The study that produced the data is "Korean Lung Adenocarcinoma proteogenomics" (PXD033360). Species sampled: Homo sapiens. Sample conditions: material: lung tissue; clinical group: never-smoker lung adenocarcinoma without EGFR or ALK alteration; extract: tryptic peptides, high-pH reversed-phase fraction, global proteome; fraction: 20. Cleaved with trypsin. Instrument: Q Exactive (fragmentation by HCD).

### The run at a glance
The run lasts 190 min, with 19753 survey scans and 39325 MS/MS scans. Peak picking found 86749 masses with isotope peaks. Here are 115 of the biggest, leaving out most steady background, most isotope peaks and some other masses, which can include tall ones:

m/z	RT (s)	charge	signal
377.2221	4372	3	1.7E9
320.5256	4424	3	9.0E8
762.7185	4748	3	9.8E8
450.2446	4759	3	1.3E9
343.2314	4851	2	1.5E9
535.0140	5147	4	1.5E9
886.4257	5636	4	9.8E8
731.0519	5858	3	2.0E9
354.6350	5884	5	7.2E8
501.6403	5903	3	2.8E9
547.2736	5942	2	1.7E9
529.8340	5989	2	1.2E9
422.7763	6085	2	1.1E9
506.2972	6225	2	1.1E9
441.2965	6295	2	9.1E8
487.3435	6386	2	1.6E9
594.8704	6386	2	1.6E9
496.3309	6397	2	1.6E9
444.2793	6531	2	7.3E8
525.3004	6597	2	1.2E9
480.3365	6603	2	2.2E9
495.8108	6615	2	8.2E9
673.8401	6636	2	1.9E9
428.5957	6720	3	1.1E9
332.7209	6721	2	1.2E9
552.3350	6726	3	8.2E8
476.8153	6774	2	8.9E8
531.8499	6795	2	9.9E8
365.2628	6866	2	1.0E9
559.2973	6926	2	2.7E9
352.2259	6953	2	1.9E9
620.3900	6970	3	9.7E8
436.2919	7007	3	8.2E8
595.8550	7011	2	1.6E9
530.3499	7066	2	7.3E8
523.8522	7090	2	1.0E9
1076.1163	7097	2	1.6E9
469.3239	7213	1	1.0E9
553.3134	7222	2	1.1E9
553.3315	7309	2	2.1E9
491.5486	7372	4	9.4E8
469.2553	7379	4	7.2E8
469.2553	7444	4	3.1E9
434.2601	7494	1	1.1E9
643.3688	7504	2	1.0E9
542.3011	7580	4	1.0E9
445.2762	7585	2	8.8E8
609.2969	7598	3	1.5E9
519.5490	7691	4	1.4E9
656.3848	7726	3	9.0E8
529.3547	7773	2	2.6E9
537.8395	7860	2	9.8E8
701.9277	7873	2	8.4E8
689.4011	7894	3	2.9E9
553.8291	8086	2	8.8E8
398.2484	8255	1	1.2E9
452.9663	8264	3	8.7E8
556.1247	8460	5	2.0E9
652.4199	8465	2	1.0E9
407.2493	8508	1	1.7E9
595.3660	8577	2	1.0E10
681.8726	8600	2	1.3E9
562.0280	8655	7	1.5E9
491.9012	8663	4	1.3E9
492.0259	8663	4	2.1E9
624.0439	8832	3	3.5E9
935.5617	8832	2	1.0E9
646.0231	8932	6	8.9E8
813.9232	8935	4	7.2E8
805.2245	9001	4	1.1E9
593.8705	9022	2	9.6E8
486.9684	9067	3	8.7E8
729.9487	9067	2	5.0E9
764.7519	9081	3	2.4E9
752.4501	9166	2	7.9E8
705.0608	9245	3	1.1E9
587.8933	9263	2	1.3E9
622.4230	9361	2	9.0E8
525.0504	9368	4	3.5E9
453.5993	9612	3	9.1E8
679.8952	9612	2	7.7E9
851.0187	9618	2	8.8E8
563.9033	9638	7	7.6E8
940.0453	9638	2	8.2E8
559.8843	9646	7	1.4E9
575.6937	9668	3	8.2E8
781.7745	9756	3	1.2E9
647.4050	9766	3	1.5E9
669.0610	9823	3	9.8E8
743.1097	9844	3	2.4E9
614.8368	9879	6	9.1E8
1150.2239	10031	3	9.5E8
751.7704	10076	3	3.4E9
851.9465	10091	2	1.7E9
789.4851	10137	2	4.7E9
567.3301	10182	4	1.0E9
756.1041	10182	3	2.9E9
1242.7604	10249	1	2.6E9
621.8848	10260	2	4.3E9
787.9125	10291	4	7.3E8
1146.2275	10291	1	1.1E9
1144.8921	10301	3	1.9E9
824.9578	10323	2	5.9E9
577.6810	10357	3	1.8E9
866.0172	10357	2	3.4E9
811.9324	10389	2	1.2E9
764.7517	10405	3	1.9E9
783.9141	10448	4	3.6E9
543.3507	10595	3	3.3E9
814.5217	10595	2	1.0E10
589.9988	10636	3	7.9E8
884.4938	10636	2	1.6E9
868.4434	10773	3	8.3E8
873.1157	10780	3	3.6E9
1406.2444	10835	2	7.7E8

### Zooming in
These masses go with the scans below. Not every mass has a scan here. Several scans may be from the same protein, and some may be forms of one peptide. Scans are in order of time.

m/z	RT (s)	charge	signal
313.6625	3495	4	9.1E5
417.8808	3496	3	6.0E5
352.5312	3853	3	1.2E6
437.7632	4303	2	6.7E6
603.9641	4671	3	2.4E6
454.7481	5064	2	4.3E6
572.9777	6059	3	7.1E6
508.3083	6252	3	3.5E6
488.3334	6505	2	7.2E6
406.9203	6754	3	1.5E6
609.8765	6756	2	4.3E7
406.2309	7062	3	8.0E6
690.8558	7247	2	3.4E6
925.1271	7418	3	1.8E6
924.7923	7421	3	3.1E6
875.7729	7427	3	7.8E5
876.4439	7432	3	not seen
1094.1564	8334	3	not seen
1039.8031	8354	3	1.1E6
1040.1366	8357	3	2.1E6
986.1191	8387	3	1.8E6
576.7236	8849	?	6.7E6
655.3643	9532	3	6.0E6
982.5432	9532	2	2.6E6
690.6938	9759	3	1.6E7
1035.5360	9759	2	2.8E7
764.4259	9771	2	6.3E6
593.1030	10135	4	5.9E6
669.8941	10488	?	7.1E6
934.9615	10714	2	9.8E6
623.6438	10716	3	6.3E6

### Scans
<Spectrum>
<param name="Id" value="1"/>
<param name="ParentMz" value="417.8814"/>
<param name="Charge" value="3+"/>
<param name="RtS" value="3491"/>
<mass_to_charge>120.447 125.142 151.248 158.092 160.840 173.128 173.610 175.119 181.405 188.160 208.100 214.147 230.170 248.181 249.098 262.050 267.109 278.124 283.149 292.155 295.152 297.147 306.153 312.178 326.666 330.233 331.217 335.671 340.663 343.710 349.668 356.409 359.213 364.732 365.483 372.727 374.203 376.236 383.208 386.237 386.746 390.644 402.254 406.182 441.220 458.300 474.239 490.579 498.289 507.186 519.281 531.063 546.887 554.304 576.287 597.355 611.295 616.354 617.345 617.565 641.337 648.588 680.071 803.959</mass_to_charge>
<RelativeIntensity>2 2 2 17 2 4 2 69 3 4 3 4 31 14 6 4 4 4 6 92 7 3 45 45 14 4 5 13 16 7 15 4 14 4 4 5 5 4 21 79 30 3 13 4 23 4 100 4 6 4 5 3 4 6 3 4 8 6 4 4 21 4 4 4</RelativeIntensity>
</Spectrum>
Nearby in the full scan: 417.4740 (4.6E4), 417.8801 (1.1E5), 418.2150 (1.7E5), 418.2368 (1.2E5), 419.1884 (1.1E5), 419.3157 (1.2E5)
Fragment ions: 175.12 -> y1 +R, 312.18 -> y2 +H, 441.22 -> y3 +E, 554.30 -> y4 +L, 641.34 -> y5 +S, 359.21 -> b1 +[TMT6plex]-E, 474.24 -> b2 +D, 611.30 -> b3 +H, 306.15 -> b3++, 349.67 -> b4++ +S, 158.09 -> y1-NH3, 295.15 -> y2-NH3, 297.15 -> b3-H2O++, 340.66 -> b4-H2O++, 331.22 -> a1, 249.10 -> int(EH-H2O), 267.11 -> int(EH), 230.17 -> tag ion
Sequences that fit:
1) [TMT6plex]-EDHSLEHR (prob. 99%)

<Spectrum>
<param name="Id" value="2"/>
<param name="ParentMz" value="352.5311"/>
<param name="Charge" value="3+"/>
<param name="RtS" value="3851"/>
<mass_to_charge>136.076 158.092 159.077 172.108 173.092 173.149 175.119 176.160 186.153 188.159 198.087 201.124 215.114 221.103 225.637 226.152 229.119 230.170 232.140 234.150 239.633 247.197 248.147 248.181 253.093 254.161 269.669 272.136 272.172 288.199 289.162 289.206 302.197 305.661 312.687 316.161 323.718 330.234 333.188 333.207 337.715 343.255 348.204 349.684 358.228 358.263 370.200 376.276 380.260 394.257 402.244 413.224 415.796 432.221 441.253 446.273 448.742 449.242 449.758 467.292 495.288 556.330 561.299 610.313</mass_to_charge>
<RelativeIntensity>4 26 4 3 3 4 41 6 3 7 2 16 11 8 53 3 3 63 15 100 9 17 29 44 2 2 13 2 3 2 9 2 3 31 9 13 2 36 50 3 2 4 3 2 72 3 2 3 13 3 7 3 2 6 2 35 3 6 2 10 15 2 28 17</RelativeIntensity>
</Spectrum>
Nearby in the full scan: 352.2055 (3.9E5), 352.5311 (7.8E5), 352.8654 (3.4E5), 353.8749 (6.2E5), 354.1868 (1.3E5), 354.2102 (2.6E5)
Fragment ions: 175.12 -> y1 +R, 232.14 -> y2 +G, 333.19 -> y3 +T, 446.27 -> y4 +I, 561.30 -> y5 +D, 349.68 -> y6++ +H, 358.23 -> b1 +[TMT6plex]-Q, 495.29 -> b2 +H, 248.15 -> b2++, 610.31 -> b3 +D, 305.66 -> b3++, 158.09 -> y1-NH3, 215.11 -> y2-NH3, 316.16 -> y3-NH3, 239.63 -> b2-NH3++, 330.23 -> a1, 467.29 -> a2, 159.08 -> int(TG), 201.12 -> int(DI-CO), 229.12 -> int(DI), 253.09 -> int(HD), 230.17 -> tag ion
Sequences that fit:
1) [TMT6plex]-QHDITGR (prob. 99%)

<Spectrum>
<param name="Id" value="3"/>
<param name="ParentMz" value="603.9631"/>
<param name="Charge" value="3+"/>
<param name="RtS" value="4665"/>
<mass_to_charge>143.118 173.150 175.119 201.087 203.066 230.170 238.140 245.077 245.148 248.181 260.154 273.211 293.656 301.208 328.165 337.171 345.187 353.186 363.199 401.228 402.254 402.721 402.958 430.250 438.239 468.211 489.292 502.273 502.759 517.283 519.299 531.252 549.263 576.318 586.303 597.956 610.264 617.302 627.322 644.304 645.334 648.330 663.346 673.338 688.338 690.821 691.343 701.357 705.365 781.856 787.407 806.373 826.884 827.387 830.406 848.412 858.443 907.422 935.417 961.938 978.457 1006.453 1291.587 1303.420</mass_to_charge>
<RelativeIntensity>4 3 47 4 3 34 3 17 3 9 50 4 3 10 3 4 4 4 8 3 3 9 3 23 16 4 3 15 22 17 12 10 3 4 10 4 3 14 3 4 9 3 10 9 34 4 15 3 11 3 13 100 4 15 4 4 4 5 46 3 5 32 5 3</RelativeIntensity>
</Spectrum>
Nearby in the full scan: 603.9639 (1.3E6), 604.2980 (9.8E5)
Fragment ions: 175.12 -> y1 +R, 519.30 -> y4 +TSR, 260.15 -> y4++, 705.37 -> y6 +AD, 353.19 -> y6++, 402.72 -> y7++ +V, 438.24 -> y8++ +A, 502.76 -> y9++ +E, 690.82 -> y13++, 301.21 -> b1 +[TMT6plex]-A, 430.25 -> b2 +E, 517.28 -> b3 +S, 691.34 -> b5 +SS, 806.37 -> b6 +D, 935.42 -> b7 +E, 1006.45 -> b8 +A, 1291.59 -> b11 +VAD, 401.23 -> y3-NH3, 502.27 -> y4-NH3, 617.30 -> y5-NH3, 688.34 -> y6-NH3, 787.41 -> y7-NH3, 858.44 -> y8-NH3, 586.30 -> b4-H2O, 673.34 -> b5-H2O, 273.21 -> a1, 402.25 -> a2, 489.29 -> a3, 907.42 -> a7, 978.46 -> a8, 597.96 -> prec-H2O+++, 201.09 -> int(EA), 203.07 -> int(SD), 245.08 -> int(DE), 345.19 -> int(TSR), 230.17 -> tag ion
Sequences that fit:
1) [TMT6plex]-AESSSDEAVADTSRR (prob. 99%)

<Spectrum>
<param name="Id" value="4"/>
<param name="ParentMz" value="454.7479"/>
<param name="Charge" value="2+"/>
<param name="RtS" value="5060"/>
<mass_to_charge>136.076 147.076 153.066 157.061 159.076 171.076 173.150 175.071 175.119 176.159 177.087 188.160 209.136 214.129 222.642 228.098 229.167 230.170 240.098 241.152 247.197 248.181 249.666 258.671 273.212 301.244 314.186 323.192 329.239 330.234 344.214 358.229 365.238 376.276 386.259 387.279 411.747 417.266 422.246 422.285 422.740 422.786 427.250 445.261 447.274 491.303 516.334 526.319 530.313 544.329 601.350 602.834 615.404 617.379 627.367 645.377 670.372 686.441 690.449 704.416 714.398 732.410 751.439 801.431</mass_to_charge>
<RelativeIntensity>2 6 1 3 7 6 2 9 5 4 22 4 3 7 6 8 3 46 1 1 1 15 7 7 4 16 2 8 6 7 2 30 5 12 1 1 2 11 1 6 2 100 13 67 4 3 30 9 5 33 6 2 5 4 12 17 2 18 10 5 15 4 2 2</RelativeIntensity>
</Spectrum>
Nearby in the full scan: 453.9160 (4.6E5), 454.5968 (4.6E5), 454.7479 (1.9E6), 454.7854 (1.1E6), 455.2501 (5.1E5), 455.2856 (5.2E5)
Fragment ions: 177.09 -> y2 +SA, 358.23 -> b1 +[TMT6plex]-Q, 445.26 -> b2 +S, 544.33 -> b3 +V, 645.38 -> b4 +T, 732.41 -> b5 +S, 159.08 -> y2-H2O, 427.25 -> b2-H2O, 526.32 -> b3-H2O, 627.37 -> b4-H2O, 714.40 -> b5-H2O, 801.43 -> b6-H2O, 330.23 -> a1, 417.27 -> a2, 516.33 -> a3, 617.38 -> a4, 704.42 -> a5, 147.08 -> int(SS-CO), 157.06 -> int(SS-H2O), 175.07 -> int(SS), 230.17 -> tag ion
Sequences that fit:
1) [TMT6plex]-QSVTSSA (prob. 95%)

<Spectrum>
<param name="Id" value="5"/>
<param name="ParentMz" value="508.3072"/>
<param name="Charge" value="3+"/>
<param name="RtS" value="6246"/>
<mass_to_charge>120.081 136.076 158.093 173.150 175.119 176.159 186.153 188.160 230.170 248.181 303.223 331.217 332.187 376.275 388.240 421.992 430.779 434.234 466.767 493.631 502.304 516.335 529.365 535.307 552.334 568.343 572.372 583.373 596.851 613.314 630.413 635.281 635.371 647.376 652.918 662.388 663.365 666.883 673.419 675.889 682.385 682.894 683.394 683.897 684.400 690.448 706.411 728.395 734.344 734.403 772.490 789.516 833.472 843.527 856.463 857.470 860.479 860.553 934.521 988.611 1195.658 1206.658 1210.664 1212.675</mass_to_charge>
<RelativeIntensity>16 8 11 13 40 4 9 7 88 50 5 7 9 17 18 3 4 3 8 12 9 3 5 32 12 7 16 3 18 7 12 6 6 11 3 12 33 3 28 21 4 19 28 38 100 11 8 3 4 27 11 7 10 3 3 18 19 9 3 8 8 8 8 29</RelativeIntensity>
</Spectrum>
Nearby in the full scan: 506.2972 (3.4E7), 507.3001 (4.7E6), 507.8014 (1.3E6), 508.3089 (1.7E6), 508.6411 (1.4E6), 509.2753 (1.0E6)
Fragment ions: 175.12 -> y1 +R, 690.45 -> y4 +TGK[TMT6plex], 789.52 -> y5 +V, 860.55 -> y6 +A, 430.78 -> y6++, 988.61 -> y7 +Q, 568.34 -> y8++ +F, 596.85 -> y9++ +G, 331.22 -> b1 +[TMT6plex]-T, 388.24 -> b2 +G, 535.31 -> b3 +F, 663.37 -> b4 +Q, 734.40 -> b5 +A, 833.47 -> b6 +V, 934.52 -> b7 +T, 158.09 -> y1-NH3, 572.37 -> y3-NH3, 673.42 -> y4-NH3, 772.49 -> y5-NH3, 843.53 -> y6-NH3, 303.22 -> a1, 635.37 -> a4, 706.41 -> a5, 502.30 -> prec-H2O+++, 516.34 -> int(TGK[TMT6plex]), 120.08 -> immonium F, 230.17 -> tag ion
Sequences that fit:
1) [TMT6plex]-TGFQAVTGK[TMT6plex]R (prob. 99%)

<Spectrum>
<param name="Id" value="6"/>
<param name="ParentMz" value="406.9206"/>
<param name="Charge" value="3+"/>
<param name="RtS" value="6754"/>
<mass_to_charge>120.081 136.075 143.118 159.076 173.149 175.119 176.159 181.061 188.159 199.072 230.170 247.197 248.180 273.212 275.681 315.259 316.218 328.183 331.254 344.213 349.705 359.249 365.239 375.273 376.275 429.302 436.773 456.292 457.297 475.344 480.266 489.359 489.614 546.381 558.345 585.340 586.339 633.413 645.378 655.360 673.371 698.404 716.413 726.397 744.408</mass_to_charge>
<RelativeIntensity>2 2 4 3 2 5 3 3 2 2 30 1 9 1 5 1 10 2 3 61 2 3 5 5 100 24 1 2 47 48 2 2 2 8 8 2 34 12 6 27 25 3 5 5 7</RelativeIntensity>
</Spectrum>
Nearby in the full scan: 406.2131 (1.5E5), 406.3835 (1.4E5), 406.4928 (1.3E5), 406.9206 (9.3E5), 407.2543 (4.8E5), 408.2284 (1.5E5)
Fragment ions: 376.28 -> y1 +K[TMT6plex], 475.34 -> y2 +V, 546.38 -> y3 +A, 633.41 -> y4 +S, 344.21 -> b1 +[TMT6plex]-N, 457.30 -> b2 +L, 586.34 -> b3 +E, 673.37 -> b4 +S, 744.41 -> b5 +A, 359.25 -> y1-NH3, 655.36 -> b4-H2O, 726.40 -> b5-H2O, 316.22 -> a1, 429.30 -> a2, 558.35 -> a3, 645.38 -> a4, 716.41 -> a5, 159.08 -> int(SA), 230.17 -> tag ion
Sequences that fit:
1) [TMT6plex]-NLESAVK[TMT6plex] (prob. 99%)

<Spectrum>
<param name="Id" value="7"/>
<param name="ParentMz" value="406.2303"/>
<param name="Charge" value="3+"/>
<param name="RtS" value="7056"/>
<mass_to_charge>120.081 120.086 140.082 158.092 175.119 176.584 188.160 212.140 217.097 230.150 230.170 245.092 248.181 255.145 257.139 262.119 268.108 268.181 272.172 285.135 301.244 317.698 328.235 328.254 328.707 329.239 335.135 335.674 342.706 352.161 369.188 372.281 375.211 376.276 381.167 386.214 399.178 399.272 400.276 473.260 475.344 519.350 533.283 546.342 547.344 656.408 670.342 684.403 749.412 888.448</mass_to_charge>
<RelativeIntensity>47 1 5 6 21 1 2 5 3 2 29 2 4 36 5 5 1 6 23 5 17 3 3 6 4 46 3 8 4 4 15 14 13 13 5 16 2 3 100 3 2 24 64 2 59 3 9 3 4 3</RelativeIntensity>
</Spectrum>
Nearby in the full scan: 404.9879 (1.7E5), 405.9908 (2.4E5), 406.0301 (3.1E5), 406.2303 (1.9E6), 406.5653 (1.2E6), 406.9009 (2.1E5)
Fragment ions: 175.12 -> y1 +R, 272.17 -> y2 +P, 386.21 -> y3 +N, 533.28 -> y4 +F, 670.34 -> y5 +H, 335.67 -> y5++, 888.45 -> y7 +AF, 329.24 -> b1 +[TMT6plex]-V, 400.28 -> b2 +A, 547.34 -> b3 +F, 684.40 -> b4 +H, 342.71 -> b4++, 473.26 -> b6++ +FN, 158.09 -> y1-NH3, 255.15 -> y2-NH3, 369.19 -> y3-NH3, 301.24 -> a1, 372.28 -> a2, 519.35 -> a3, 656.41 -> a4, 257.14 -> int(FH-CO), 262.12 -> int(FN), 285.14 -> int(FH), 399.18 -> int(HFN), 120.08 -> immonium F, 230.17 -> tag ion
Sequences that fit:
1) [TMT6plex]-VAFHFNPR (prob. 99%)

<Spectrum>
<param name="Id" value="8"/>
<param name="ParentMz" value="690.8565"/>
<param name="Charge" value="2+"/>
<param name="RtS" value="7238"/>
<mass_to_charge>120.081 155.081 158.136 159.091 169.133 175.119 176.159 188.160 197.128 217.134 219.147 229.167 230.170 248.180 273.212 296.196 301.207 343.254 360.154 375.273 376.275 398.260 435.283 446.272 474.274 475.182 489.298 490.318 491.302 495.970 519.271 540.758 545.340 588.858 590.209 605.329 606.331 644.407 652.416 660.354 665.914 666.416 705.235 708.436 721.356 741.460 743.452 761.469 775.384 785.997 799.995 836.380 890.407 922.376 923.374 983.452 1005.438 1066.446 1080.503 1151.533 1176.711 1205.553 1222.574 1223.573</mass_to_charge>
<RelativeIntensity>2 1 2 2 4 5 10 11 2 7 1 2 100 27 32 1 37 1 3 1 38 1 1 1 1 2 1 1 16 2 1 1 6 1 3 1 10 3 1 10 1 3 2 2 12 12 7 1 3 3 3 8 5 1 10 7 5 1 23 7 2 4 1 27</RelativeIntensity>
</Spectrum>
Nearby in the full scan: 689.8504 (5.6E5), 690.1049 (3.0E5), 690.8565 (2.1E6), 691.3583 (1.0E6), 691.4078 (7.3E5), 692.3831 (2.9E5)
Fragment ions: 376.28 -> y1 +K[TMT6plex], 491.30 -> y2 +D, 606.33 -> y3 +D, 721.36 -> y4 +D, 836.38 -> y5 +D, 983.45 -> y6 +F, 1080.50 -> y7 +P, 540.76 -> y7++, 301.21 -> b1 +[TMT6plex]-A, 398.26 -> b2 +P, 660.35 -> b4 +FD, 775.38 -> b5 +D, 890.41 -> b6 +D, 1005.44 -> b7 +D, 474.27 -> y2-NH3, 273.21 -> a1, 360.15 -> int(PFD), 475.18 -> int(PFDD), 590.21 -> int(PFDDD), 705.24 -> int(PFDDDD), 120.08 -> immonium F, 230.17 -> tag ion
Sequences that fit:
1) [TMT6plex]-APFDDDDK[TMT6plex] (prob. 99%)

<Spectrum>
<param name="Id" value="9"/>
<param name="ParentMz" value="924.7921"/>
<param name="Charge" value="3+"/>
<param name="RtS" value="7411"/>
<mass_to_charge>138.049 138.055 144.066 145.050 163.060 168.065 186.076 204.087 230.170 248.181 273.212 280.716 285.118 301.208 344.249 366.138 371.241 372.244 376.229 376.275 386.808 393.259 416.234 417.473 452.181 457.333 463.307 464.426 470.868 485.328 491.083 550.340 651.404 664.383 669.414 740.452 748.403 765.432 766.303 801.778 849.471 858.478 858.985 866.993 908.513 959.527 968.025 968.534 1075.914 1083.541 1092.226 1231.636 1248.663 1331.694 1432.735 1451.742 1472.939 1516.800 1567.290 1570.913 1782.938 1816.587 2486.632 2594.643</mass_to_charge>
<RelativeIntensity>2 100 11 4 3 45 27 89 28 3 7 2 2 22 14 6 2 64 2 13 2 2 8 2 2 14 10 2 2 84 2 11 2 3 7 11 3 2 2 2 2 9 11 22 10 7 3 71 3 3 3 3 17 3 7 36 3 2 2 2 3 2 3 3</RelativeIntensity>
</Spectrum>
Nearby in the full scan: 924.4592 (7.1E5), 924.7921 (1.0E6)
Fragment ions: 376.28 -> y1 +K[TMT6plex], 463.31 -> y2 +S, 550.34 -> y3 +S, 664.38 -> y4 +N, 765.43 -> y5 +T, 1248.66 -> y10, 301.21 -> b1 +[TMT6plex]-A, 372.24 -> b2 +A, 485.33 -> b3 +I, 669.41 -> b5 +PS, 740.45 -> b6 +A, 748.40 -> y5-NH3, 1231.64 -> y10-NH3, 651.40 -> b5-H2O, 273.21 -> a1, 344.25 -> a2, 457.33 -> a3, 138.06 -> HexNAc fragment, 144.07 -> HexNAc fragment, 168.07 -> HexNAc-2H2O, 186.08 -> HexNAc-H2O, 204.09 -> HexNAc, 366.14 -> HexHexNAc, 866.99 -> Y0++, 968.53 -> Y1++, 230.17 -> tag ion
Sequences that fit:
1) [TMT6plex]-AAIPSALDTNSSK[TMT6plex] plus an N-glycan near 1038 Da; its composition is open, taking the precursor as the M+1 isotope peak (prob. 90%)

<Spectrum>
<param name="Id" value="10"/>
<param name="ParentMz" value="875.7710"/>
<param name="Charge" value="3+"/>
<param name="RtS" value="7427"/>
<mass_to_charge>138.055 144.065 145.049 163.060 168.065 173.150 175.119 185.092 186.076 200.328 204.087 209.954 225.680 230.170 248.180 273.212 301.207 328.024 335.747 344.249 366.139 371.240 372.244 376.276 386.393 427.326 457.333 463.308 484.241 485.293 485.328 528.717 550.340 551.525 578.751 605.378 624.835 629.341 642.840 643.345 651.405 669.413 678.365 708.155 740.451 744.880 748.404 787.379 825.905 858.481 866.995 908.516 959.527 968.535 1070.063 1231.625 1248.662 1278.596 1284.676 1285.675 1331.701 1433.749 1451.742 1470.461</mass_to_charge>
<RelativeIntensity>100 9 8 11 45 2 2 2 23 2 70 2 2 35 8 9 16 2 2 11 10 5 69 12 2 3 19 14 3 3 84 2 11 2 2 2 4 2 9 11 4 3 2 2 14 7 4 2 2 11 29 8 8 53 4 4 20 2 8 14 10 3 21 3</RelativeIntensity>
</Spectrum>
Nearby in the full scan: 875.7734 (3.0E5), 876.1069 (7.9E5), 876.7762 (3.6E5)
Fragment ions: 376.28 -> y1 +K[TMT6plex], 463.31 -> y2 +S, 550.34 -> y3 +S, 1248.66 -> y10, 624.84 -> y10++, 301.21 -> b1 +[TMT6plex]-A, 372.24 -> b2 +A, 485.33 -> b3 +I, 669.41 -> b5 +PS, 740.45 -> b6 +A, 748.40 -> y5-NH3, 651.41 -> b5-H2O, 273.21 -> a1, 344.25 -> a2, 457.33 -> a3, 138.06 -> HexNAc fragment, 144.07 -> HexNAc fragment, 168.07 -> HexNAc-2H2O, 186.08 -> HexNAc-H2O, 204.09 -> HexNAc, 366.14 -> HexHexNAc, 867.00 -> Y0++, 968.54 -> Y1++, 185.09 -> int(PS), 484.24 -> int(PSALD), 230.17 -> tag ion
Sequences that fit:
1) [TMT6plex]-AAIPSALDTN[Glycan:HexNAc2Hex3]SSK[TMT6plex] (prob. 90%)

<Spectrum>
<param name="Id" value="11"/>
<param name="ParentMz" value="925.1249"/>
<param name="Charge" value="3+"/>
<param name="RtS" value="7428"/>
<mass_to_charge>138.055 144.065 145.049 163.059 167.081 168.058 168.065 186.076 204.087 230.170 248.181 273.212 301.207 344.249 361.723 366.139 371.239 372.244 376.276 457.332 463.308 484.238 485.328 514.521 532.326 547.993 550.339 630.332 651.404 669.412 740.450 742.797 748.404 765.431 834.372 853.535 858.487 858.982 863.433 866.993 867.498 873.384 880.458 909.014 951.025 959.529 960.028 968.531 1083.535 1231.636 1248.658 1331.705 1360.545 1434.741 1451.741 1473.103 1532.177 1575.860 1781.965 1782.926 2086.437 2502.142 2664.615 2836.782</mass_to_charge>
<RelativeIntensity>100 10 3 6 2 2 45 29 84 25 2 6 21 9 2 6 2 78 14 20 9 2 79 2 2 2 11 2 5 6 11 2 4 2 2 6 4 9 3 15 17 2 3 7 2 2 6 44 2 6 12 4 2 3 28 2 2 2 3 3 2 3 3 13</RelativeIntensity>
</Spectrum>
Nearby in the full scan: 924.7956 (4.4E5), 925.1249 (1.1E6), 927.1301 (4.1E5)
Fragment ions: 376.28 -> y1 +K[TMT6plex], 463.31 -> y2 +S, 550.34 -> y3 +S, 765.43 -> y5 +TN, 880.46 -> y6 +D, 1248.66 -> y10, 301.21 -> b1 +[TMT6plex]-A, 372.24 -> b2 +A, 485.33 -> b3 +I, 669.41 -> b5 +PS, 740.45 -> b6 +A, 853.54 -> b7 +L, 532.33 -> y3-H2O, 748.40 -> y5-NH3, 863.43 -> y6-NH3, 1231.64 -> y10-NH3, 651.40 -> b5-H2O, 273.21 -> a1, 344.25 -> a2, 457.33 -> a3, 138.06 -> HexNAc fragment, 144.07 -> HexNAc fragment, 168.07 -> HexNAc-2H2O, 186.08 -> HexNAc-H2O, 204.09 -> HexNAc, 366.14 -> HexHexNAc, 866.99 -> Y0++, 968.53 -> Y1++, 484.24 -> int(PSALD), 230.17 -> tag ion, 867.50 -> Y0++ iso1
Sequences that fit:
1) [TMT6plex]-AAIPSALDTNSSK[TMT6plex] carrying about 1038 Da of N-glycan of unsettled composition, taking the precursor as the M+2 isotope peak (prob. 90%)

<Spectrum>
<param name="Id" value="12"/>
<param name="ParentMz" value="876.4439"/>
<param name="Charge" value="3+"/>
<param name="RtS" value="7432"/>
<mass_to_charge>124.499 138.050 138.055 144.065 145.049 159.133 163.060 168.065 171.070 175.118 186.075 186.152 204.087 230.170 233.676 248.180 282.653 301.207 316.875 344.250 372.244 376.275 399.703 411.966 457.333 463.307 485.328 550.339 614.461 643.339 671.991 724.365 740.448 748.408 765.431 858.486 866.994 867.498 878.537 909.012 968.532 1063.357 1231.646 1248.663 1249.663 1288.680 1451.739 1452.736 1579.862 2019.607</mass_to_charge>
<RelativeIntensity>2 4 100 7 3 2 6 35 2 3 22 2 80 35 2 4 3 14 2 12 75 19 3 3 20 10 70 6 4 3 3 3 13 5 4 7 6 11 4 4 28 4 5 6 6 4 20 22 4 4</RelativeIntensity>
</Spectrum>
Fragment ions: 376.28 -> y1 +K[TMT6plex], 463.31 -> y2 +S, 550.34 -> y3 +S, 765.43 -> y5 +TN, 1248.66 -> y10, 301.21 -> b1 +[TMT6plex]-A, 372.24 -> b2 +A, 485.33 -> b3 +I, 740.45 -> b6 +PSA, 748.41 -> y5-NH3, 1231.65 -> y10-NH3, 344.25 -> a2, 457.33 -> a3, 138.06 -> HexNAc fragment, 144.07 -> HexNAc fragment, 168.07 -> HexNAc-2H2O, 186.08 -> HexNAc-H2O, 204.09 -> HexNAc, 866.99 -> Y0++, 968.53 -> Y1++, 230.17 -> tag ion, 867.50 -> Y0++ iso1, 1249.66 -> y10 iso1
Sequences that fit:
1) [TMT6plex]-AAIPSALDTN[Glycan:HexNAc2Hex3]SSK[TMT6plex] as its M+2 isotope (prob. 90%)

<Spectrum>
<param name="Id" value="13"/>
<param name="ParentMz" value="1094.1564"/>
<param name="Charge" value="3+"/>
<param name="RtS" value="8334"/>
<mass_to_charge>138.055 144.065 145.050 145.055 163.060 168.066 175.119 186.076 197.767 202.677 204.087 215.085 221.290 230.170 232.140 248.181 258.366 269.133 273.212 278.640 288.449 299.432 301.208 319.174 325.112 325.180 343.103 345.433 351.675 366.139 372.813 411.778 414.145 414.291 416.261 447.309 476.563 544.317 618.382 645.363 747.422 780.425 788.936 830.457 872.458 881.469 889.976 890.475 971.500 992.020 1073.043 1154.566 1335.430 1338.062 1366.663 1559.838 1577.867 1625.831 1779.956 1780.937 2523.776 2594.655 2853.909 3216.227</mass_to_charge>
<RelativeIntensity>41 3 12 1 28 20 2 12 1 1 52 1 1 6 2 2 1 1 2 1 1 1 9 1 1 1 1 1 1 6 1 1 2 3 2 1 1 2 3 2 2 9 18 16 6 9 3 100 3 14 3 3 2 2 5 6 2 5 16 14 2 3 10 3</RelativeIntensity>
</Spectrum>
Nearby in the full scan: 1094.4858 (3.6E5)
Fragment ions: 175.12 -> y1 +R, 232.14 -> y2 +G, 416.26 -> y4 +AL, 544.32 -> y5 +Q, 645.36 -> y6 +T, 301.21 -> b1 +[TMT6plex]-A, 414.29 -> b2 +L, 618.38 -> b4 +GF, 747.42 -> b5 +E, 273.21 -> a1, 138.06 -> HexNAc fragment, 144.07 -> HexNAc fragment, 168.07 -> HexNAc-2H2O, 186.08 -> HexNAc-H2O, 204.09 -> HexNAc, 366.14 -> HexHexNAc, 788.94 -> Y0++, 890.48 -> Y1++, 992.02 -> Y2++, 1073.04 -> Y3++, 1779.96 -> Y1, 230.17 -> tag ion
Sequences that fit:
1) [TMT6plex]-ALGFEN[Glycan:HexNAc2Hex8]ATQALGR as its M+1 isotope (prob. 90%)

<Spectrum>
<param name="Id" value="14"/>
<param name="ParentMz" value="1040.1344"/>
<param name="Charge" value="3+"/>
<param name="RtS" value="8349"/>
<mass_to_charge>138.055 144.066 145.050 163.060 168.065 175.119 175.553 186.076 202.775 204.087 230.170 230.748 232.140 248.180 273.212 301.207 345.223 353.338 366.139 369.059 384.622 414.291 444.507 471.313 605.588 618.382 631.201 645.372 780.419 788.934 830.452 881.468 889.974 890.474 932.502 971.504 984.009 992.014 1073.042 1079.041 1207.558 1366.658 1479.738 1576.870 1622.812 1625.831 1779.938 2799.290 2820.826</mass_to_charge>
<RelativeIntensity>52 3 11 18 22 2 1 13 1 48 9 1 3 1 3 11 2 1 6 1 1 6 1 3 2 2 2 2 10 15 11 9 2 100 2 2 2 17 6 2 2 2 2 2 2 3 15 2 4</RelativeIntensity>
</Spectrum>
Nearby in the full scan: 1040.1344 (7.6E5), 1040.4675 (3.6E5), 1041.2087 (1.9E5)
Fragment ions: 175.12 -> y1 +R, 232.14 -> y2 +G, 345.22 -> y3 +L, 645.37 -> y6 +TQA, 830.45 -> y8 +NA, 301.21 -> b1 +[TMT6plex]-A, 414.29 -> b2 +L, 471.31 -> b3 +G, 618.38 -> b4 +F, 932.50 -> b7 +ENA, 273.21 -> a1, 138.06 -> HexNAc fragment, 144.07 -> HexNAc fragment, 168.07 -> HexNAc-2H2O, 186.08 -> HexNAc-H2O, 204.09 -> HexNAc, 366.14 -> HexHexNAc, 788.93 -> Y0++, 890.47 -> Y1++, 992.01 -> Y2++, 1073.04 -> Y3++, 1576.87 -> Y0, 1779.94 -> Y1, 230.17 -> tag ion
Sequences that fit:
1) [TMT6plex]-ALGFEN[Glycan:HexNAc2Hex7]ATQALGR as its M+1 isotope (prob. 90%)

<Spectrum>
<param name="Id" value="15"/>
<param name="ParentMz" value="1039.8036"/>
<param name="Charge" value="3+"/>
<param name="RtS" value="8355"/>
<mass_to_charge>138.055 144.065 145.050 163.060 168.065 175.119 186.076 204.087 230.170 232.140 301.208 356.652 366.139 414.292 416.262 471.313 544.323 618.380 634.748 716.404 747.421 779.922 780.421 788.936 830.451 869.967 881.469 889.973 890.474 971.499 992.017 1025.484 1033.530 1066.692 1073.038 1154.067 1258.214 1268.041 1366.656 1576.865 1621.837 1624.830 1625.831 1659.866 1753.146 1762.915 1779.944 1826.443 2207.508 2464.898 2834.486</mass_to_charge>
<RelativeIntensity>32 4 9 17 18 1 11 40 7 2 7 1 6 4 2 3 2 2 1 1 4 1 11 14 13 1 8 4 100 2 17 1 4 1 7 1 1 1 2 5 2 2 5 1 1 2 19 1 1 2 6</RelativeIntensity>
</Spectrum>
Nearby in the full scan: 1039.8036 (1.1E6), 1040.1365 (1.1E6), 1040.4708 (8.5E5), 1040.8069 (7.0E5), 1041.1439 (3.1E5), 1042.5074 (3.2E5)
Fragment ions: 175.12 -> y1 +R, 232.14 -> y2 +G, 416.26 -> y4 +AL, 544.32 -> y5 +Q, 716.40 -> y7 +AT, 830.45 -> y8 +N, 301.21 -> b1 +[TMT6plex]-A, 414.29 -> b2 +L, 471.31 -> b3 +G, 618.38 -> b4 +F, 747.42 -> b5 +E, 138.06 -> HexNAc fragment, 144.07 -> HexNAc fragment, 168.07 -> HexNAc-2H2O, 186.08 -> HexNAc-H2O, 204.09 -> HexNAc, 366.14 -> HexHexNAc, 788.94 -> Y0++, 890.47 -> Y1++, 992.02 -> Y2++, 1073.04 -> Y3++, 1154.07 -> Y4++, 1576.87 -> Y0, 1779.94 -> Y1, 230.17 -> tag ion
Sequences that fit:
1) [TMT6plex]-ALGFEN[Glycan:HexNAc2Hex7]ATQALGR (prob. 90%)

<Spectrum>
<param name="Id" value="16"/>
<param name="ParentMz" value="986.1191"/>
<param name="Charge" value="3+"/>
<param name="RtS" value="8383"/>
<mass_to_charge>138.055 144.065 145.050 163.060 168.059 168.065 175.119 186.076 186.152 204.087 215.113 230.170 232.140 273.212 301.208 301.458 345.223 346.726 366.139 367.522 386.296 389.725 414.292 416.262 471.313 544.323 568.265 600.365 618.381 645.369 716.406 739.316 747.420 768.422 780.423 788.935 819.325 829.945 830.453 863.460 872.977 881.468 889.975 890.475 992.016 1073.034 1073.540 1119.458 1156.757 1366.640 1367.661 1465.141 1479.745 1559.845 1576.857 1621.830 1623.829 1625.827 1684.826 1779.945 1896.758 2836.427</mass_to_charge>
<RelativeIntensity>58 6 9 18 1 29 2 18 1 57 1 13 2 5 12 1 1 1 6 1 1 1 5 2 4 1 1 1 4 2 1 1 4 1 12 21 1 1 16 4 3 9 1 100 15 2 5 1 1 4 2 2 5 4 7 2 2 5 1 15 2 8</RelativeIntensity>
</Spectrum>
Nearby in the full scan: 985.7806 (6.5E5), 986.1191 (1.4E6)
Fragment ions: 175.12 -> y1 +R, 232.14 -> y2 +G, 345.22 -> y3 +L, 416.26 -> y4 +A, 544.32 -> y5 +Q, 645.37 -> y6 +T, 716.41 -> y7 +A, 830.45 -> y8 +N, 301.21 -> b1 +[TMT6plex]-A, 414.29 -> b2 +L, 471.31 -> b3 +G, 618.38 -> b4 +F, 747.42 -> b5 +E, 215.11 -> y2-NH3, 600.37 -> b4-H2O, 273.21 -> a1, 386.30 -> a2, 138.06 -> HexNAc fragment, 144.07 -> HexNAc fragment, 168.07 -> HexNAc-2H2O, 186.08 -> HexNAc-H2O, 204.09 -> HexNAc, 366.14 -> HexHexNAc, 788.94 -> Y0++, 890.48 -> Y1++, 992.02 -> Y2++, 1073.03 -> Y3++, 1576.86 -> Y0, 1779.95 -> Y1, 230.17 -> tag ion, 1073.54 -> Y3++ iso1
Sequences that fit:
1) [TMT6plex]-ALGFEN[Glycan:HexNAc2Hex6]ATQALGR as its M+1 isotope (prob. 90%)

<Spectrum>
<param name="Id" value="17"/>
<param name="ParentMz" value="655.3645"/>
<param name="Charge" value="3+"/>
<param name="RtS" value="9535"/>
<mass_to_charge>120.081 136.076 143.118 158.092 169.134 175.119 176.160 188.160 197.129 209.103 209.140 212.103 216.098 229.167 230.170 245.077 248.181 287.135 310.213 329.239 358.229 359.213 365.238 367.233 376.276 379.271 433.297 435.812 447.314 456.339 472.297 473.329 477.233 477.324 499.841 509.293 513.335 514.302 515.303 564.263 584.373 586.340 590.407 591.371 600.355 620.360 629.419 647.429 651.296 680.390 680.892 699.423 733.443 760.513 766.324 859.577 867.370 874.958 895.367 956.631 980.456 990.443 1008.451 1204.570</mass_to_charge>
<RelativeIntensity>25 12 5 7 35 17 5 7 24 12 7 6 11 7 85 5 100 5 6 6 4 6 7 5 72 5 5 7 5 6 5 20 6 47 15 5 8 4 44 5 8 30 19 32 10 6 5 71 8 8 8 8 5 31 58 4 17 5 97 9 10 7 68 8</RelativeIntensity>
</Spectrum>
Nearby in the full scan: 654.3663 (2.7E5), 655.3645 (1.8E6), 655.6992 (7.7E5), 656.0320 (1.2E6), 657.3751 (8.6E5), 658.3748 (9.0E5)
Fragment ions: 376.28 -> y1 +K[TMT6plex], 477.32 -> y2 +T, 590.41 -> y3 +L, 647.43 -> y4 +G, 760.51 -> y5 +L, 859.58 -> y6 +V, 956.63 -> y7 +P, 477.23 -> b2 +[TMT6plex]-SC[Carbamidomethyl], 564.26 -> b3 +S, 651.30 -> b4 +S, 766.32 -> b5 +D, 895.37 -> b6 +E, 1008.45 -> b7 +L, 1204.57 -> b9 +PV, 629.42 -> y4-H2O, 591.37 -> y9-NH3++, 990.44 -> b7-H2O, 867.37 -> a6, 980.46 -> a7, 169.13 -> int(PV-CO), 197.13 -> int(PV), 245.08 -> int(DE), 310.21 -> int(LPV), 367.23 -> int(PVLG), 230.17 -> tag ion
Sequences that fit:
1) [TMT6plex]-SC[Carbamidomethyl]SSDELPVLGLTK[TMT6plex] (prob. 99%)

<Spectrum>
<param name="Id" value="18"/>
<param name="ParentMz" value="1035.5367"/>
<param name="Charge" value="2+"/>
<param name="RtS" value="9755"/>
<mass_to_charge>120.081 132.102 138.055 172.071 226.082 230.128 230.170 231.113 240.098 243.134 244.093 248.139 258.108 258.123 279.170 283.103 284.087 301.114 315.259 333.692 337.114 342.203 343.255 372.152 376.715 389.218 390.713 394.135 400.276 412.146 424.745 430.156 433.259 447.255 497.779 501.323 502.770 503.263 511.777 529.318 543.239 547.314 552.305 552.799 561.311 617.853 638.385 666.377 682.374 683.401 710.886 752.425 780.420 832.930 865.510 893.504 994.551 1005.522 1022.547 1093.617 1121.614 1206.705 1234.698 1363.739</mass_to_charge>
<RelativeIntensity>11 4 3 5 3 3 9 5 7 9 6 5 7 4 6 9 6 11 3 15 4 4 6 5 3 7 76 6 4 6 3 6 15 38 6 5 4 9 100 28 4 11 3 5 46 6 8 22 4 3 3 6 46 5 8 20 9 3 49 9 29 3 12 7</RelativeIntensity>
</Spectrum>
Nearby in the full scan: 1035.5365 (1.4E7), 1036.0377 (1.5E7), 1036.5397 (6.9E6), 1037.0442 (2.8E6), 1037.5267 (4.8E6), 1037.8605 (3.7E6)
Fragment ions: 132.10 -> y1 +I, 279.17 -> y2 +F, 343.26 -> b1 +[TMT6plex]-L, 400.28 -> b2 +G, 529.32 -> b3 +E, 666.38 -> b4 +H, 780.42 -> b5 +N, 893.50 -> b6 +I, 1022.55 -> b7 +E, 1121.61 -> b8 +V, 561.31 -> b8++, 1234.70 -> b9 +L, 617.85 -> b9++, 1363.74 -> b10 +E, 682.37 -> b10++, 710.89 -> b11++ +G, 389.22 -> y3-H2O, 1005.52 -> b7-NH3, 552.31 -> b8-H2O++, 552.80 -> b8-NH3++, 315.26 -> a1, 501.32 -> a3, 638.39 -> a4, 752.43 -> a5, 865.51 -> a6, 994.55 -> a7, 1093.62 -> a8, 1206.71 -> a9, 172.07 -> int(GN), 226.08 -> int(NE-H2O), 240.10 -> int(EQ-H2O), 243.13 -> int(IE), 244.09 -> int(NE), 258.11 -> int(EQ), 283.10 -> int(EGN-H2O), 301.11 -> int(EGN), 342.20 -> int(IEV), 372.15 -> int(NEQ), 430.16 -> int(EGNE), 120.08 -> immonium F, 230.17 -> tag ion
Sequences that fit:
1) [TMT6plex]-LGEHNIEVLEGNEQFI (prob. 99%)

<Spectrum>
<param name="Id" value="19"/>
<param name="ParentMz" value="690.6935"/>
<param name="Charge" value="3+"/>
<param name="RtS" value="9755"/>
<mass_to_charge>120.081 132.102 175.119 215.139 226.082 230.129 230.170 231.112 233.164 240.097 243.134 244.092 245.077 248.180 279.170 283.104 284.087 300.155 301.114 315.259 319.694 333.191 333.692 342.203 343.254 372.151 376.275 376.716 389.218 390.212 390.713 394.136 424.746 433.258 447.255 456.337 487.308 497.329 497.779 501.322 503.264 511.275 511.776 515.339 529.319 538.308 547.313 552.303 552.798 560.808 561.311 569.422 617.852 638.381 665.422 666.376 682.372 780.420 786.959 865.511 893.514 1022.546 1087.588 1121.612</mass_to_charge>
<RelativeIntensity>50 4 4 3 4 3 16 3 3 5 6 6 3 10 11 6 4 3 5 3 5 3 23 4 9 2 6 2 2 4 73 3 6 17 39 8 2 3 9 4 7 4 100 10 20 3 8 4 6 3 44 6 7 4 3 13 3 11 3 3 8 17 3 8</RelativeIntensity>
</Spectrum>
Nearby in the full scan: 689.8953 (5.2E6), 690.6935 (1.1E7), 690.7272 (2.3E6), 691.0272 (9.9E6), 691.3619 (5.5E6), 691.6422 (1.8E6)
Same neutral mass as scan 18, in a different charge state and at about the same time. Shared peaks include scan 18's b5, b7, b8, b8++, b9++, b10++, y1 and y2.
Fragment ions: 132.10 -> y1 +I, 279.17 -> y2 +F, 343.25 -> b1 +[TMT6plex]-L, 529.32 -> b3 +GE, 666.38 -> b4 +H, 333.69 -> b4++, 780.42 -> b5 +N, 390.71 -> b5++, 447.26 -> b6++ +I, 1022.55 -> b7 +E, 511.78 -> b7++, 1121.61 -> b8 +V, 561.31 -> b8++, 617.85 -> b9++ +L, 682.37 -> b10++ +E, 389.22 -> y3-H2O, 503.26 -> b7-NH3++, 552.30 -> b8-H2O++, 552.80 -> b8-NH3++, 315.26 -> a1, 501.32 -> a3, 638.38 -> a4, 215.14 -> int(IE-CO), 226.08 -> int(NE-H2O), 243.13 -> int(IE), 244.09 -> int(NE), 283.10 -> int(EGN-H2O), 300.16 -> int(LEG), 301.11 -> int(EGN), 342.20 -> int(IEV), 372.15 -> int(NEQ), 120.08 -> immonium F, 230.17 -> tag ion
Sequences that fit:
1) [TMT6plex]-LGEHNIEVLEGNEQFI (prob. 99%)

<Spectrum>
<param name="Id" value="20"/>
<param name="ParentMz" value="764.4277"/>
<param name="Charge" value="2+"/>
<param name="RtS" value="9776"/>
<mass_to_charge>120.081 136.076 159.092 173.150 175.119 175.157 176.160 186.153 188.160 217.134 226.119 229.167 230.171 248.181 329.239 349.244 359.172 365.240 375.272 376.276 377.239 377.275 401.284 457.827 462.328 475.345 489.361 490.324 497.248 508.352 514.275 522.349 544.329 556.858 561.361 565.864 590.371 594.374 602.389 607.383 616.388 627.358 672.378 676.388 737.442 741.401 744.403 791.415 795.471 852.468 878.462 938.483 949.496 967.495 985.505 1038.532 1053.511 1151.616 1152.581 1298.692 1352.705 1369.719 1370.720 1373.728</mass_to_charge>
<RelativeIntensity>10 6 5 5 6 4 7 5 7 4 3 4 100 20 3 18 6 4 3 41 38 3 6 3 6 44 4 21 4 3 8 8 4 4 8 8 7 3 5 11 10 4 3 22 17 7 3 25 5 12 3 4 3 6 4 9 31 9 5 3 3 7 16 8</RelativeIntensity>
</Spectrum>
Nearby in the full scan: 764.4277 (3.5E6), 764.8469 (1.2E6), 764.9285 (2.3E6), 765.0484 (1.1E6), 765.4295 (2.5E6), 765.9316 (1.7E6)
Fragment ions: 376.28 -> y1 +K[TMT6plex], 475.35 -> y2 +V, 590.37 -> y3 +D, 737.44 -> y4 +F, 852.47 -> y5 +D, 967.50 -> y6 +D, 1038.53 -> y7 +A, 1151.62 -> y8 +L, 377.24 -> b1 +[TMT6plex]-F, 490.32 -> b2 +L, 561.36 -> b3 +A, 676.39 -> b4 +D, 791.42 -> b5 +D, 938.48 -> b6 +F, 1053.51 -> b7 +D, 1152.58 -> b8 +V, 349.24 -> a1, 462.33 -> a2, 120.08 -> immonium F, 230.17 -> tag ion
Sequences that fit:
1) [TMT6plex]-FLADDFDVK[TMT6plex] (prob. 99%)

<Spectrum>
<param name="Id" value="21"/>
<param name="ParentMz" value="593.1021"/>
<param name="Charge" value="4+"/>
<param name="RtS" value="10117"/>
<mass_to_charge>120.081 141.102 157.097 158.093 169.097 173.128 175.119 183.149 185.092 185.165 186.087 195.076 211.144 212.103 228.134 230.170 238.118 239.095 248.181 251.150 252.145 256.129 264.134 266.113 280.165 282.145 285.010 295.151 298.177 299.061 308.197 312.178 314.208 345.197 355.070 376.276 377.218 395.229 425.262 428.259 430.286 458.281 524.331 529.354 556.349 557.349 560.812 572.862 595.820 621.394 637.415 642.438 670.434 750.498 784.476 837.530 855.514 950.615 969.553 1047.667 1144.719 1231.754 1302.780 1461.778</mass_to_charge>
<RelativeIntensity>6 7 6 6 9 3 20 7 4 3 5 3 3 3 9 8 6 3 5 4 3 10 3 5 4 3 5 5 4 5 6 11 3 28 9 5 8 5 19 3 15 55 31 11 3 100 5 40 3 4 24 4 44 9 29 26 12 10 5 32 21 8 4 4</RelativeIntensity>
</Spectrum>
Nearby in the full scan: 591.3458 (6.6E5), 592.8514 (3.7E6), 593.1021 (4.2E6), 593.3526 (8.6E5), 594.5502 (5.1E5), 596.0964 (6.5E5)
Fragment ions: 175.12 -> y1 +R, 312.18 -> y2 +H, 425.26 -> y3 +L, 524.33 -> y4 +V, 637.42 -> y5 +L, 750.50 -> y6 +L, 837.53 -> y7 +S, 950.62 -> y8 +L, 1047.67 -> y9 +P, 1144.72 -> y10 +P, 572.86 -> y10++, 1231.75 -> y11 +S, 1302.78 -> y12 +A, 345.20 -> b1 +[TMT6plex]-D, 458.28 -> b2 +I, 557.35 -> b3 +V, 670.43 -> b4 +I, 784.48 -> b5 +N, 855.51 -> b6 +A, 969.55 -> b7 +N, 158.09 -> y1-NH3, 295.15 -> y2-NH3, 430.29 -> a2, 529.35 -> a3, 642.44 -> a4, 141.10 -> int(PA-CO), 157.10 -> int(SP-CO), 169.10 -> int(PA), 183.15 -> int(PL-CO), 185.09 -> int(SP), 186.09 -> int(NA), 211.14 -> int(PL), 212.10 -> int(NP), 228.13 -> int(IN), 238.12 -> int(PAS-H2O), 251.15 -> int(LH), 256.13 -> int(PAS), 264.13 -> int(SPP-H2O), 280.17 -> int(PLS-H2O), 282.15 -> int(SPP), 298.18 -> int(PLS), 308.20 -> int(PPL), 314.21 -> int(LSL), 395.23 -> int(SPPL), 621.39 -> int(PPLSLL), 230.17 -> tag ion
Sequences that fit:
1) [TMT6plex]-DIVINANPASPPLSLLVLHR as its M+1 isotope (prob. 99%)

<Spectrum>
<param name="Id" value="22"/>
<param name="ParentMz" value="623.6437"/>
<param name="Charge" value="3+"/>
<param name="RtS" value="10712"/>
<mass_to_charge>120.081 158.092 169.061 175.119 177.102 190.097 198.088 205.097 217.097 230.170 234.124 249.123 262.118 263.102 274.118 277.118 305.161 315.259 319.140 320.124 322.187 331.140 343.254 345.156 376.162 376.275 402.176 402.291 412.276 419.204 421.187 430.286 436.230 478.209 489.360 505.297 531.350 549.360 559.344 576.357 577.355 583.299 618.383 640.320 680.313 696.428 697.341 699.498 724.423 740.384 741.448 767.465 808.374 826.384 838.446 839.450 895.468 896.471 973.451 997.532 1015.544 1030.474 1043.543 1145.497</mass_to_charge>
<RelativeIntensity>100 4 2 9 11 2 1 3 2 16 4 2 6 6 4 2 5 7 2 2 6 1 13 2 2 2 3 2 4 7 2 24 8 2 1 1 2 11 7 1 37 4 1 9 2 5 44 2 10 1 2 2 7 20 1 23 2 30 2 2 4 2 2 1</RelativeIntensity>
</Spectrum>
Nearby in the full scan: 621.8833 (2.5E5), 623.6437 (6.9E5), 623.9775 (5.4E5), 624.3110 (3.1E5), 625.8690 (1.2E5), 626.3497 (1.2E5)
Fragment ions: 175.12 -> y1 +R, 322.19 -> y2 +F, 436.23 -> y3 +N, 583.30 -> y4 +F, 640.32 -> y5 +G, 697.34 -> y6 +G, 826.38 -> y7 +E, 973.45 -> y8 +F, 1030.47 -> y9 +G, 1145.50 -> y10 +D, 343.25 -> b1 +[TMT6plex]-I, 430.29 -> b2 +S, 577.36 -> b3 +F, 724.42 -> b4 +F, 839.45 -> b5 +D, 896.47 -> b6 +G, 1043.54 -> b7 +F, 158.09 -> y1-NH3, 305.16 -> y2-NH3, 419.20 -> y3-NH3, 680.31 -> y6-NH3, 808.37 -> y7-H2O, 412.28 -> b2-H2O, 559.34 -> b3-H2O, 315.26 -> a1, 402.29 -> a2, 549.36 -> a3, 696.43 -> a4, 1015.54 -> a7, 177.10 -> int(GF-CO), 205.10 -> int(GF), 234.12 -> int(FN-CO), 249.12 -> int(FE-CO), 262.12 -> int(FN), 263.10 -> int(FD), 277.12 -> int(FE), 319.14 -> int(GFN), 320.12 -> int(FDG), 376.16 -> int(GGFN), 120.08 -> immonium F, 230.17 -> tag ion
Sequences that fit:
1) [TMT6plex]-ISFFDGFEGGFNFR (prob. 99%)

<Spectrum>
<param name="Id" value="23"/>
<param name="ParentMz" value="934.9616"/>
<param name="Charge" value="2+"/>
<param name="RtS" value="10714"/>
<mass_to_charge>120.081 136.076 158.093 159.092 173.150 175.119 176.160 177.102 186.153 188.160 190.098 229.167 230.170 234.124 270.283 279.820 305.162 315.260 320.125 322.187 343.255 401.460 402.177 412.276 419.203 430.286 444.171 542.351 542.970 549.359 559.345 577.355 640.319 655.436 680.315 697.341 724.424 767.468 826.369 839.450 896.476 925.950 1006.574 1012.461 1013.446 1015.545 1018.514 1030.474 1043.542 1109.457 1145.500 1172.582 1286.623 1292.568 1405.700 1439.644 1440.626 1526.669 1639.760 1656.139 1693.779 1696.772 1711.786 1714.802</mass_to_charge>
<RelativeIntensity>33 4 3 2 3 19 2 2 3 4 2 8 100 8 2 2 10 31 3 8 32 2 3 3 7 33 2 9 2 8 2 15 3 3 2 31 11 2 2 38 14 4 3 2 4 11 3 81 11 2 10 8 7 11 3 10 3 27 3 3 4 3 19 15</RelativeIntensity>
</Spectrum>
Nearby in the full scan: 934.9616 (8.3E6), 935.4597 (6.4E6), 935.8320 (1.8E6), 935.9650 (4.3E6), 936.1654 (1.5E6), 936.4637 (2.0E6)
The same neutral mass as scan 22, at another charge and at about the same time. The peaks in common include scan 22's b6, b7, y1, y2, y5, y6, y9 and y10.
Fragment ions: 175.12 -> y1 +R, 322.19 -> y2 +F, 640.32 -> y5 +GFN, 697.34 -> y6 +G, 1030.47 -> y9 +GFE, 1145.50 -> y10 +D, 1292.57 -> y11 +F, 1439.64 -> y12 +F, 1526.67 -> y13 +S, 343.26 -> b1 +[TMT6plex]-I, 430.29 -> b2 +S, 577.36 -> b3 +F, 724.42 -> b4 +F, 839.45 -> b5 +D, 896.48 -> b6 +G, 1043.54 -> b7 +F, 1172.58 -> b8 +E, 1286.62 -> b10 +GG, 158.09 -> y1-NH3, 305.16 -> y2-NH3, 419.20 -> y3-NH3, 680.32 -> y6-NH3, 1012.46 -> y9-H2O, 1013.45 -> y9-NH3, 412.28 -> b2-H2O, 559.35 -> b3-H2O, 315.26 -> a1, 549.36 -> a3, 1015.55 -> a7, 925.95 -> prec-H2O++, 320.13 -> int(FDG), 120.08 -> immonium F, 230.17 -> tag ion
Sequences that fit:
1) [TMT6plex]-ISFFDGFEGGFNFR (prob. 99%)

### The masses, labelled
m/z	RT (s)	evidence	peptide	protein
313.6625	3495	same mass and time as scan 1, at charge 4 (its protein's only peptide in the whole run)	[TMT6plex]-EDHSLEHR	GABARAPL2 (rests on one peptide)
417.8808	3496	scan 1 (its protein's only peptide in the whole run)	[TMT6plex]-EDHSLEHR	GABARAPL2 (rests on one peptide)
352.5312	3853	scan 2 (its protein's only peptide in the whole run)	[TMT6plex]-QHDITGR	SAMD12 (rests on one peptide)
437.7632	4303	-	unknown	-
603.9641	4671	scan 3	[TMT6plex]-AESSSDEAVADTSRR	LAMA4
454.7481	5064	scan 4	[TMT6plex]-QSVTSSA	NCKAP1
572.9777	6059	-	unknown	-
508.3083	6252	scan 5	[TMT6plex]-TGFQAVTGK[TMT6plex]R	EIF2S2
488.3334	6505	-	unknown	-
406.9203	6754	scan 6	[TMT6plex]-NLESAVK[TMT6plex]	NCKAP1
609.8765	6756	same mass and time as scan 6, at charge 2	[TMT6plex]-NLESAVK[TMT6plex]	NCKAP1
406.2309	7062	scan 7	[TMT6plex]-VAFHFNPR	LGALS3 (or a close relative)
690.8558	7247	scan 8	[TMT6plex]-APFDDDDK[TMT6plex]	PRSS1 (or a close relative)
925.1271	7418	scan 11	[TMT6plex]-AAIPSALDTNSSK[TMT6plex], glycosylated (about 1038 Da of glycan, composition uncertain), taking the precursor as the M+2 isotope peak	LGALS3BP
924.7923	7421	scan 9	[TMT6plex]-AAIPSALDTNSSK[TMT6plex] with an N-glycan of about 1038 Da, composition not settled, taking the precursor as the M+1 isotope peak	LGALS3BP
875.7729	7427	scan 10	[TMT6plex]-AAIPSALDTN[Glycan:HexNAc2Hex3]SSK[TMT6plex]	LGALS3BP
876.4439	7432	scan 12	[TMT6plex]-AAIPSALDTN[Glycan:HexNAc2Hex3]SSK[TMT6plex] as its M+2 isotope	LGALS3BP
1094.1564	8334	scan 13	[TMT6plex]-ALGFEN[Glycan:HexNAc2Hex8]ATQALGR as its M+1 isotope	LGALS3BP
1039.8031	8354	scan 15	[TMT6plex]-ALGFEN[Glycan:HexNAc2Hex7]ATQALGR	LGALS3BP
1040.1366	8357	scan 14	[TMT6plex]-ALGFEN[Glycan:HexNAc2Hex7]ATQALGR as its M+1 isotope	LGALS3BP
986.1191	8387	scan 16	[TMT6plex]-ALGFEN[Glycan:HexNAc2Hex6]ATQALGR as its M+1 isotope	LGALS3BP
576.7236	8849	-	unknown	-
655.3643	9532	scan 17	[TMT6plex]-SC[Carbamidomethyl]SSDELPVLGLTK[TMT6plex]	LGALS3BP
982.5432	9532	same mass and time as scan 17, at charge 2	[TMT6plex]-SC[Carbamidomethyl]SSDELPVLGLTK[TMT6plex]	LGALS3BP
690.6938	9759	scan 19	[TMT6plex]-LGEHNIEVLEGNEQFI	PRSS1 (or a close relative)
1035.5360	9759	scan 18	[TMT6plex]-LGEHNIEVLEGNEQFI	PRSS1 (or a close relative)
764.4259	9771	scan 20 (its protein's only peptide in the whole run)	[TMT6plex]-FLADDFDVK[TMT6plex]	COG7 (rests on one peptide)
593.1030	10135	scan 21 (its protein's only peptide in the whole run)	[TMT6plex]-DIVINANPASPPLSLLVLHR as its M+1 isotope	AIMP2 (rests on one peptide)
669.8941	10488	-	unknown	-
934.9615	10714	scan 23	[TMT6plex]-ISFFDGFEGGFNFR	LAMA4
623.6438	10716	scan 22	[TMT6plex]-ISFFDGFEGGFNFR	LAMA4

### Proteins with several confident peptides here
- Scans 3, 22 and 23: 2 peptides of Laminin subunit alpha-4 (LAMA4, Q16363). These scans cover residues 683-697 and 1251-1264 of its 1823 residues.
- Scans 4 and 6: 2 peptides of Nck-associated protein 1 (NCKAP1, Q9Y2A7). These scans cover residues 52-58 and 1122-1128 of its 1128 residues.
- Scans 8, 18 and 19: 2 peptides of Serine protease 1 (PRSS1, P07477). These scans cover residues 16-23 and 73-88 of its 247 residues. Each could also come from a close relative.
- Scans 9, 10, 11, 12, 13, 14, 15, 16 and 17: 3 peptides of Galectin-3-binding protein (LGALS3BP, Q08380). These scans cover residues 64-76, 495-508 and 542-554 of its 585 residues.